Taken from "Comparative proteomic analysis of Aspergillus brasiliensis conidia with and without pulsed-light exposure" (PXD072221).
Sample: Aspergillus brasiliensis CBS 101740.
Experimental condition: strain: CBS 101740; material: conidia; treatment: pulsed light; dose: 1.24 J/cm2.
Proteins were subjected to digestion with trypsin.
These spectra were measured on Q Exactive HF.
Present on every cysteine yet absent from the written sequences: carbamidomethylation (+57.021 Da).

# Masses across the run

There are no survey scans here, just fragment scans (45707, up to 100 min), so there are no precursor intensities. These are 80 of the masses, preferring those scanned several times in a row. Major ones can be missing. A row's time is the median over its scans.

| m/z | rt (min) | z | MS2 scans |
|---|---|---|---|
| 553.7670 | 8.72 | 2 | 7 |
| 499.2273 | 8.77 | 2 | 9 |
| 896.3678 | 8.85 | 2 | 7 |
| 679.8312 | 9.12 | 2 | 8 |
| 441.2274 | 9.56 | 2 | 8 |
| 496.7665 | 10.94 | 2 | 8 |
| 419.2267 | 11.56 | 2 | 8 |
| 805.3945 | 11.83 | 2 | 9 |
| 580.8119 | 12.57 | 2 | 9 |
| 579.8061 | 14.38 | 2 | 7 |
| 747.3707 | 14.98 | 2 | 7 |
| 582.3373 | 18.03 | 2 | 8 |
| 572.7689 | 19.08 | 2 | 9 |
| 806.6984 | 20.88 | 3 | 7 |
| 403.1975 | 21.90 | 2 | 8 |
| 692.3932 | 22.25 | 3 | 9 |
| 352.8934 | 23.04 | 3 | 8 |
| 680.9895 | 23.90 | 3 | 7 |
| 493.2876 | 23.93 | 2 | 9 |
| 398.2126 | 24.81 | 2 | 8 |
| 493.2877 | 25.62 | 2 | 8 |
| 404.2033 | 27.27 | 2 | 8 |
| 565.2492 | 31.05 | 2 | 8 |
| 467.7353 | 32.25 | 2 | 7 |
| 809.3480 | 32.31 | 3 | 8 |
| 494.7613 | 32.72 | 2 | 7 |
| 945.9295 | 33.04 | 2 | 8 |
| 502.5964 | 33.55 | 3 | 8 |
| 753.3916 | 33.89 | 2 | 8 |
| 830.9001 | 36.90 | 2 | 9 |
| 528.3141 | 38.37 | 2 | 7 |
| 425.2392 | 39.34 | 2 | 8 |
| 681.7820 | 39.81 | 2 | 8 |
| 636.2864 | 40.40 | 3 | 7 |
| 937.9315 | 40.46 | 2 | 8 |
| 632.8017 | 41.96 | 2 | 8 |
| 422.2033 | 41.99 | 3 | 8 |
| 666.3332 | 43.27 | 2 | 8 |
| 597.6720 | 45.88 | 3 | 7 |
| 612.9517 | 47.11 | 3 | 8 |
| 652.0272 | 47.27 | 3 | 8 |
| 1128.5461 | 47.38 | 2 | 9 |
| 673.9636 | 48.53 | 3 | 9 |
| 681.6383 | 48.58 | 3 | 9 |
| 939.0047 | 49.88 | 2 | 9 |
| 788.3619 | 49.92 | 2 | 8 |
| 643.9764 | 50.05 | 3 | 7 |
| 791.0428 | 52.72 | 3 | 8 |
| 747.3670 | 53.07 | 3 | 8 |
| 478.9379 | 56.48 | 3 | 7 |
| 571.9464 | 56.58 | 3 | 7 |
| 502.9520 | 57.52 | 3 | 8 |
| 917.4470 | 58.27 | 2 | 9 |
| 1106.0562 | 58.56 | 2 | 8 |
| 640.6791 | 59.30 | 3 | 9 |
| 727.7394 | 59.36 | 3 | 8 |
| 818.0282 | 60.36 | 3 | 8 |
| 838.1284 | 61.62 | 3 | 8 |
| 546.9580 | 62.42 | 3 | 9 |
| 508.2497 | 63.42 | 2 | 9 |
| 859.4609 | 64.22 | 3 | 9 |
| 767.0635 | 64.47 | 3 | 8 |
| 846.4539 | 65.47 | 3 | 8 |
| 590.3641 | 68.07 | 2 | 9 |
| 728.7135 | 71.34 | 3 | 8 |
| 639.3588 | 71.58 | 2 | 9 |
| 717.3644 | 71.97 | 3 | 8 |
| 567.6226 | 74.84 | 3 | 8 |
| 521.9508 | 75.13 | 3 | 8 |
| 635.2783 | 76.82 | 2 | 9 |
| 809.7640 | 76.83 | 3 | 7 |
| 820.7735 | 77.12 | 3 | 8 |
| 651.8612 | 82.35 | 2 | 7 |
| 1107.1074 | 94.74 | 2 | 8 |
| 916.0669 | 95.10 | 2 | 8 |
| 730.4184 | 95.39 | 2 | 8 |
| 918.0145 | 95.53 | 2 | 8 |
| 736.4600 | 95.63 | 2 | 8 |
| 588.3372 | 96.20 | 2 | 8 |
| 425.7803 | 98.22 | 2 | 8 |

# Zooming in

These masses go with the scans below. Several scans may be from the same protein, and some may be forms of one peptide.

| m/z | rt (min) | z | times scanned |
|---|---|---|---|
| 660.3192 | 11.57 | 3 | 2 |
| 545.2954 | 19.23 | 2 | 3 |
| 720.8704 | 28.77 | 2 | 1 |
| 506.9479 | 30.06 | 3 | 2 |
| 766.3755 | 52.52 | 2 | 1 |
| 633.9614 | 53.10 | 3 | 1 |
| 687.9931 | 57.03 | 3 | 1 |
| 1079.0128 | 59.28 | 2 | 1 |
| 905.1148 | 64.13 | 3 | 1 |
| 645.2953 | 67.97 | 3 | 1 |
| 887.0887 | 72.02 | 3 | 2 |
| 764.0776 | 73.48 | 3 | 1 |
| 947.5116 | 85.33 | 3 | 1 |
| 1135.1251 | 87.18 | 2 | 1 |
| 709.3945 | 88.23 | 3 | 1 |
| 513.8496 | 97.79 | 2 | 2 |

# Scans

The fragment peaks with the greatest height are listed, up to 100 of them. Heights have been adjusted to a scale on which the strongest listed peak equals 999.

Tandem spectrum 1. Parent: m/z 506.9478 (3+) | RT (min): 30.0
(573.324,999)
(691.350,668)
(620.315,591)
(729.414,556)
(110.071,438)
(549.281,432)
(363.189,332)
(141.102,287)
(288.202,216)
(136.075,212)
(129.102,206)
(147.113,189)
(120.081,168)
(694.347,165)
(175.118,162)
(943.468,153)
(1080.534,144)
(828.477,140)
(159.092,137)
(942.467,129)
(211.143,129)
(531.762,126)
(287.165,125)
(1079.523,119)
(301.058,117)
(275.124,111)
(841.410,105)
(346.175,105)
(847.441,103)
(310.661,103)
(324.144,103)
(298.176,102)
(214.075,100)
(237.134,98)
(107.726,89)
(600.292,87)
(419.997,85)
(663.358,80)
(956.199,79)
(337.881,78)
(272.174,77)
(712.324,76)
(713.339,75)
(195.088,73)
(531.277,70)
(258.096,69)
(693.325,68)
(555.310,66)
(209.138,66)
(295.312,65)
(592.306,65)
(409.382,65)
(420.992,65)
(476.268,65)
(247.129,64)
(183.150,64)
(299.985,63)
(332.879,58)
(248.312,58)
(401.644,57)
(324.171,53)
Proposed sequence: HVSPAGAAVGVPLSEK [confident]
Fragment matches:
- 110.07: imm(H)
- 129.10: y1-H2O
- 147.11: y1
- 183.15: internal-PL-CO
- 209.14: a2
- 211.14: internal-PL
- 237.13: b2
- 287.17: y5^2
- 298.18: internal-PLS
- 310.66: b7^2
- 363.19: y3
- 476.27: y4
- 549.28: b6
- 555.31: y5-H2O
- 573.32: y5
- 620.32: b7
- 663.36: a8
- 691.35: b8
- 729.41: y7
- 828.48: y8
- 847.44: b10

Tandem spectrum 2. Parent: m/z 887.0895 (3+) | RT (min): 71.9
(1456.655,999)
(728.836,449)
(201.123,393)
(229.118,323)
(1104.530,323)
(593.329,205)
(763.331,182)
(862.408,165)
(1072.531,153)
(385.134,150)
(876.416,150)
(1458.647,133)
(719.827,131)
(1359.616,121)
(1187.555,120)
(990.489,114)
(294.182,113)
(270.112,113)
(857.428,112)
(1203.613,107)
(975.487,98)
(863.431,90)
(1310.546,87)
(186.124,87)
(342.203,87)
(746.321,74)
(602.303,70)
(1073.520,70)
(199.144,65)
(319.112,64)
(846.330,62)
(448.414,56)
Proposed sequence: unassigned

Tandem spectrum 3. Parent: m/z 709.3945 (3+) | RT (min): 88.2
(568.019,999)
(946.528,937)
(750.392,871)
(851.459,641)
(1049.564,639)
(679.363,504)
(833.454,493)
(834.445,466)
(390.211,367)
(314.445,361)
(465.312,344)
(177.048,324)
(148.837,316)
Proposed sequence: SLVHEIATILAVEAFAAGWK [probable]
Fragment matches:
- 390.21: y3
- 679.36: y6
- 750.39: y7
- 833.45: b16^2
- 851.46: b8
- 946.53: b9-H2O

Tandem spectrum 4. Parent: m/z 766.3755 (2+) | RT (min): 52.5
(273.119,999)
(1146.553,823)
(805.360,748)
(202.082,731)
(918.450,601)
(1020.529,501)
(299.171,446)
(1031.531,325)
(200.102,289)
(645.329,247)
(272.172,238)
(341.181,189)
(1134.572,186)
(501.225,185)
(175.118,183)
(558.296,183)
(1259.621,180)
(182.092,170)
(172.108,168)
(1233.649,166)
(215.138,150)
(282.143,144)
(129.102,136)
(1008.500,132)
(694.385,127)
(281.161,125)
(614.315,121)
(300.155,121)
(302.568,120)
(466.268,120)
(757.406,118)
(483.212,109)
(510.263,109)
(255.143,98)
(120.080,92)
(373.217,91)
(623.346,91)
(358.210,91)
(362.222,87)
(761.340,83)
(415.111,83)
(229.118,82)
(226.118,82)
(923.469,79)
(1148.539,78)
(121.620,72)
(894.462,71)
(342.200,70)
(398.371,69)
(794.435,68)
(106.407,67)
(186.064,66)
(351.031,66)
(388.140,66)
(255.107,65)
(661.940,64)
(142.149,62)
Proposed sequence: SNAIDLLCSGQTPR [probable]
Fragment matches:
- 175.12: y1
- 202.08: b2
- 229.12: internal-ID
- 255.11: b3-H2O
- 255.14: y2-NH3
- 272.17: y2
- 273.12: b3
- 299.17: internal-NAI
- 300.16: internal-AID
- 342.20: internal-IDL
- 373.22: y3
- 483.21: b5-H2O
- 501.23: b5
- 558.30: y5
- 614.32: b6
- 645.33: y6
- 805.36: y7
- 918.45: y8
- 1031.53: y9
- 1146.55: y10
- 1259.62: y11

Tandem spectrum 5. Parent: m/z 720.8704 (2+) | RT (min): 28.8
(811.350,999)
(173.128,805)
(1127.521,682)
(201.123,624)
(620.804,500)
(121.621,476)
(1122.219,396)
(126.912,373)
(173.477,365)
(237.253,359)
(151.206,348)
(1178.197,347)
Proposed sequence: SILTSKGEDSFTR [probable]
Fragment matches:
- 173.13: a2
- 201.12: b2
- 620.80: y11^2
- 811.35: y7
- 1127.52: y10

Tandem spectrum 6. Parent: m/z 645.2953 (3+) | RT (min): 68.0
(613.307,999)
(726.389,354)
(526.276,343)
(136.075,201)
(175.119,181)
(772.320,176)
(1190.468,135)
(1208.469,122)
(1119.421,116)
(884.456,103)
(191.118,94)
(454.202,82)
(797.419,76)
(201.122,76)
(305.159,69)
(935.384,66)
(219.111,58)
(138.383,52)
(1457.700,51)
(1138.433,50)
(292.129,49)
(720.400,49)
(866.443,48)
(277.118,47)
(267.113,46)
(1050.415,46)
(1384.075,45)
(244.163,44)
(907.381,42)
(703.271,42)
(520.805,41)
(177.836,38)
Proposed sequence: AFEHTADYDSAISGFFR [confident]
Fragment matches:
- 136.08: imm(Y)
- 175.12: y1
- 191.12: a2
- 201.12: internal-IS
- 219.11: b2
- 277.12: internal-FE
- 292.13: internal-SGF
- 305.16: y2-NH3
- 526.28: y4
- 613.31: y5
- 726.39: y6
- 772.32: b7
- 797.42: y7
- 866.44: y8-H2O
- 884.46: y8
- 935.38: b8
- 1050.42: b9
- 1119.42: b10-H2O
- 1190.47: b11-H2O
- 1208.47: b11

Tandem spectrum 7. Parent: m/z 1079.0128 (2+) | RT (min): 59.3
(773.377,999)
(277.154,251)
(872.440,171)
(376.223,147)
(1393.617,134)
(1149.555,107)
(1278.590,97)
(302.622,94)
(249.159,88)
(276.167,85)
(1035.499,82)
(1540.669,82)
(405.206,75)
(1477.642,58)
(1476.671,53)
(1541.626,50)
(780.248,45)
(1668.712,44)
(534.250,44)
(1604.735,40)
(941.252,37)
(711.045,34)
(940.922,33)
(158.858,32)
Proposed sequence: YLVLQM(ox)DENYVPAAEETR [confident]
Fragment matches:
- 249.16: a2
- 276.17: y2
- 277.15: b2
- 376.22: b3
- 405.21: y3
- 534.25: y4
- 773.38: y7
- 872.44: y8
- 940.92: y16^2
- 1035.50: y9
- 1149.56: y10
- 1278.59: y11
- 1393.62: y12
- 1540.67: y13
- 1668.71: y14

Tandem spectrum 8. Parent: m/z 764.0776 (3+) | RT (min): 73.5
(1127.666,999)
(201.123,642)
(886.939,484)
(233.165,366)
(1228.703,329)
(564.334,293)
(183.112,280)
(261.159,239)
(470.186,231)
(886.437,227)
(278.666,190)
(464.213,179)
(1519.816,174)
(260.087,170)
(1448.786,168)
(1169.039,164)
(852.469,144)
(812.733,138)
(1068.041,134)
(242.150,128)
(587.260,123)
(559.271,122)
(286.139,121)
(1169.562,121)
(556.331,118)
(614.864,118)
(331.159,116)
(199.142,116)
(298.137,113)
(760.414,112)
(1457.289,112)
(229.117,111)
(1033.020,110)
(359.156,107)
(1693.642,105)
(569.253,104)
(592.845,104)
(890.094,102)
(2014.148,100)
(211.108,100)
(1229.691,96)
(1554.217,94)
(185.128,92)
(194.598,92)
Proposed sequence: EVSDGVIAAGYTPEALEILSKK [probable]
Fragment matches:
- 185.13: internal-IA
- 201.12: a2
- 211.11: b2-H2O
- 229.12: b2
- 260.09: internal-SDG
- 298.14: b3-H2O
- 470.19: b5-H2O
- 559.27: a6
- 564.33: y10^2
- 569.25: b6-H2O
- 587.26: b6
- 614.86: y11^2
- 760.41: y14^2
- 852.47: y16^2
- 1127.67: y10
- 1228.70: y11
- 1448.79: y13
- 1519.82: y14

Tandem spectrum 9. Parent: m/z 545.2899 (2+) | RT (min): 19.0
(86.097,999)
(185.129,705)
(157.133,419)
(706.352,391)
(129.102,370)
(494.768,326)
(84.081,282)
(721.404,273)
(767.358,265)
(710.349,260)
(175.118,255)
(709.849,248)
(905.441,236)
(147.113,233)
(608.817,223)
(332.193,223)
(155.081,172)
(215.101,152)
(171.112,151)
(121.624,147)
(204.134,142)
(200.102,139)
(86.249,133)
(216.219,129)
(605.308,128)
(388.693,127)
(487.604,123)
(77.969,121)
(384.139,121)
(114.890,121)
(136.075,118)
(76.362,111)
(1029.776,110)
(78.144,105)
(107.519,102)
Proposed sequence: LAAQTCLGAGK [confident]
Fragment matches:
- 84.08: imm(K-NH3)
- 86.10: imm(L/I)
- 129.10: y1-H2O
- 147.11: y1
- 157.13: a2
- 171.11: internal-LG
- 185.13: b2
- 200.10: internal-AQ
- 204.13: y2
- 332.19: y4
- 605.31: y6
- 706.35: y7
- 905.44: y9

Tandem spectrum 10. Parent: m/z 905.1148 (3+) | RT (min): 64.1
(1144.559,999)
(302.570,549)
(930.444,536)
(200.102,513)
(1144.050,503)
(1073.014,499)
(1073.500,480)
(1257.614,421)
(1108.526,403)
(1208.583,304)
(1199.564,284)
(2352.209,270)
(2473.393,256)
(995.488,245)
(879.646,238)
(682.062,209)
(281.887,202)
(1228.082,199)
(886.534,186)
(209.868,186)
Proposed sequence: AQVQAAGLDGEVVYLDRGEEYQFR [probable]
Fragment matches:
- 200.10: b2
- 930.44: y15^2
- 1073.01: y18^2
- 1108.53: y19^2
- 1144.05: y20^2
- 1144.56: y20^2 iso1
- 1257.61: y22^2

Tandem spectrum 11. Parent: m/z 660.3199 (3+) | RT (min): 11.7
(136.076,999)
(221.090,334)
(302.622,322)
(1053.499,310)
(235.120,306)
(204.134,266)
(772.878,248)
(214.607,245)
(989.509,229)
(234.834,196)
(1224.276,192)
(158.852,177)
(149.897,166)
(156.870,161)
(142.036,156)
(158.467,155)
Proposed sequence: YGTNPHQKPASAFM(ox)TQGK [possible]
Fragment matches:
- 136.08: imm(Y)
- 204.13: y2
- 221.09: b2
- 235.12: internal-PH
- 989.51: y10-CH4SO
- 1053.50: y10

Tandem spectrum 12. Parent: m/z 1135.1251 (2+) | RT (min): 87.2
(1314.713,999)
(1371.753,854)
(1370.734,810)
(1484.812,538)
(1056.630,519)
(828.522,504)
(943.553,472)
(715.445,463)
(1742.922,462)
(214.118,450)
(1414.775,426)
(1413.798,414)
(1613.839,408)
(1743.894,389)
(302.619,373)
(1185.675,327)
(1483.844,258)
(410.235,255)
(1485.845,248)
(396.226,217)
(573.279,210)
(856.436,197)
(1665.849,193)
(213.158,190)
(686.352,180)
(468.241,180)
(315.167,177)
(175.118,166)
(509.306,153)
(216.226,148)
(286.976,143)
Proposed sequence: VNVTIEEAVEEIDIGGVTLLR [probable]
Fragment matches:
- 175.12: y1
- 214.12: b2
- 396.23: b4-H2O
- 509.31: b5-H2O
- 715.45: y7
- 828.52: y8
- 856.44: b8
- 943.55: y9
- 1056.63: y10
- 1185.68: y11
- 1314.71: y12
- 1413.80: y13
- 1484.81: y14
- 1613.84: y15
- 1742.92: y16

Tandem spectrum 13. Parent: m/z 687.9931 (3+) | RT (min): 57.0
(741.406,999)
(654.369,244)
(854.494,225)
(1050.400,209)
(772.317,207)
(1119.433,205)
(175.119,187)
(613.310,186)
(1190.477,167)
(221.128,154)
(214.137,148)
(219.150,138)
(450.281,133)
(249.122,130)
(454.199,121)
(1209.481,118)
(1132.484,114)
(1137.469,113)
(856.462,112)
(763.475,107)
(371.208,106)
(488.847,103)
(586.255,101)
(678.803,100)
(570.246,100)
Compared with scan 6, the neutral mass is about 128.09 Da heavier. The peaks in common include scan 6's b7 and b9. Shifted by that mass: that scan's y4 to 654.37 (y5 here), y5 to 741.41 (y6 here), y6 to 854.49 (y7 here).
Proposed sequence: AFEHTADYDSAISGFFRK [probable]
Fragment matches:
- 371.21: y6^2
- 450.28: y3
- 586.26: b5
- 654.37: y5
- 741.41: y6
- 772.32: b7
- 854.49: y7
- 1050.40: b9
- 1119.43: b10-H2O
- 1137.47: b10
- 1190.48: b11-H2O

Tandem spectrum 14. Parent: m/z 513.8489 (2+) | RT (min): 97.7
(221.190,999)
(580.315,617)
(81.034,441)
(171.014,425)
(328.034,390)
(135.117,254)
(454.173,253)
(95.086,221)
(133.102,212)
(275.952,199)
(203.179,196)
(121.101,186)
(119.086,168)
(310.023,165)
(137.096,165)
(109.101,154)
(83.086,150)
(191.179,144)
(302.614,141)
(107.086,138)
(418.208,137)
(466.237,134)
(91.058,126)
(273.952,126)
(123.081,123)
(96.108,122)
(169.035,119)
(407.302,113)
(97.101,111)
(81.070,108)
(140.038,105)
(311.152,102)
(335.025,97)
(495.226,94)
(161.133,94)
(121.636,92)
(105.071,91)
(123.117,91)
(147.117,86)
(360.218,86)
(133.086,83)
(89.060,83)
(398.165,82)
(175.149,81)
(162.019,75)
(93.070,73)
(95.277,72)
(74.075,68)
Proposed sequence: no reliable match

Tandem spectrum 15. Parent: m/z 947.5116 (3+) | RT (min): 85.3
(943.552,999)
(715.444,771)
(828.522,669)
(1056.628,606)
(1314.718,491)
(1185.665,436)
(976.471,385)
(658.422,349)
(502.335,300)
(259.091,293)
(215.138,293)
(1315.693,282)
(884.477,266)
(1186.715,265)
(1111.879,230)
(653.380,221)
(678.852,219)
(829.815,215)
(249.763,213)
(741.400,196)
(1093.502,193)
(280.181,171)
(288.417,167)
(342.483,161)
Against scan 12, this peptide measures about 571.28 Da heavier. The peaks in common include scan 12's y7, y8, y9, y10, y11 and y12.
Proposed sequence: ETVNKVNVTIEEAVEEIDIGGVTLLR [probable]
Fragment matches:
- 215.14: internal-TI
- 259.09: internal-EE
- 502.34: y4
- 658.42: y6
- 678.85: b12^2
- 715.44: y7
- 828.52: y8
- 884.48: b8
- 943.55: y9
- 1056.63: y10
- 1185.67: y11
- 1314.72: y12

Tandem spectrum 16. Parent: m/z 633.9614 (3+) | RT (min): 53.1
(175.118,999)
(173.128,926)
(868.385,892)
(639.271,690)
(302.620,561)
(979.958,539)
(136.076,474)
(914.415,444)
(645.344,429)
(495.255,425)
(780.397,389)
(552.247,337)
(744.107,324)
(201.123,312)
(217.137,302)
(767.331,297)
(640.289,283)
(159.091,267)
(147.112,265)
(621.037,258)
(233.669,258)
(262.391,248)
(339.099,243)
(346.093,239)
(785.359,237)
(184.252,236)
Proposed sequence: LSSHWSSFVTQSDFDR at M+1 [probable]
Fragment matches:
- 159.09: imm(W)
- 173.13: a2
- 175.12: y1
- 201.12: b2
- 552.25: y4
- 639.27: y5
- 767.33: y6
- 785.36: b7
- 868.39: y7
- 914.42: b8-H2O

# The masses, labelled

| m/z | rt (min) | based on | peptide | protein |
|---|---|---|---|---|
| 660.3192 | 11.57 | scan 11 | YGTNPHQKPASAFM(ox)TQGK (uncertain) | MGS-like domain-containing protein (A0A1L9UI06), if the peptide is right |
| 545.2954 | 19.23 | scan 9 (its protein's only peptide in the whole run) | LAAQTCLGAGK | Pyrroline-5-carboxylate reductase (A0A1L9UHY9) (rests on one peptide) |
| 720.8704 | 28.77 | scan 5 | SILTSKGEDSFTR | Metallo-beta-lactamase domain-containing protein (A0A1L9UQM5) |
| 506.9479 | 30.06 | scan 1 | HVSPAGAAVGVPLSEK | MGS-like domain-containing protein (A0A1L9UI06) |
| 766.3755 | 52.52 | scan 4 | SNAIDLLCSGQTPR | MGS-like domain-containing protein (A0A1L9UI06) |
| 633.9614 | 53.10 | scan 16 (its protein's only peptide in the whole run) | LSSHWSSFVTQSDFDR at M+1 | glucan 1,3-beta-glucosidase (A0A1L9UFY5) (rests on one peptide) |
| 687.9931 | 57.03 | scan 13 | AFEHTADYDSAISGFFRK | MGS-like domain-containing protein (A0A1L9UI06) |
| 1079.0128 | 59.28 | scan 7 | YLVLQM(ox)DENYVPAAEETR | MGS-like domain-containing protein (A0A1L9UI06) |
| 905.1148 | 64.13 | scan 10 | AQVQAAGLDGEVVYLDRGEEYQFR | Metallo-beta-lactamase domain-containing protein (A0A1L9UQM5) |
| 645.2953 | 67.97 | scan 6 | AFEHTADYDSAISGFFR | MGS-like domain-containing protein (A0A1L9UI06) |
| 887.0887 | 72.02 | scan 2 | not assigned | - |
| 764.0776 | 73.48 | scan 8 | EVSDGVIAAGYTPEALEILSKK | MGS-like domain-containing protein (A0A1L9UI06) |
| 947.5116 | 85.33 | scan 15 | ETVNKVNVTIEEAVEEIDIGGVTLLR | MGS-like domain-containing protein (A0A1L9UI06) |
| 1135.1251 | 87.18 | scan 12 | VNVTIEEAVEEIDIGGVTLLR | MGS-like domain-containing protein (A0A1L9UI06) |
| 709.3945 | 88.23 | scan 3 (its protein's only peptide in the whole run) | SLVHEIATILAVEAFAAGWK | uracil phosphoribosyltransferase (A0A1L9U5H5) (rests on one peptide) |
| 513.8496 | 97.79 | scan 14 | not assigned | - |

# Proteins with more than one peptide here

- Scans 1, 4, 6, 7, 8, 12, 13 and 15: 8 peptides of MGS-like domain-containing protein (ASPBRDRAFT_44222, A0A1L9UI06). These scans cover residues 108-133, 175-192, 265-280, 335-356, 361-378 and 490-503 of its 595 residues. Scan 11 may belong here too.
- Scans 5 and 10: 2 peptides of Metallo-beta-lactamase domain-containing protein (ASPBRDRAFT_121836, A0A1L9UQM5). These scans cover residues 142-154 and 320-343 of its 346 residues.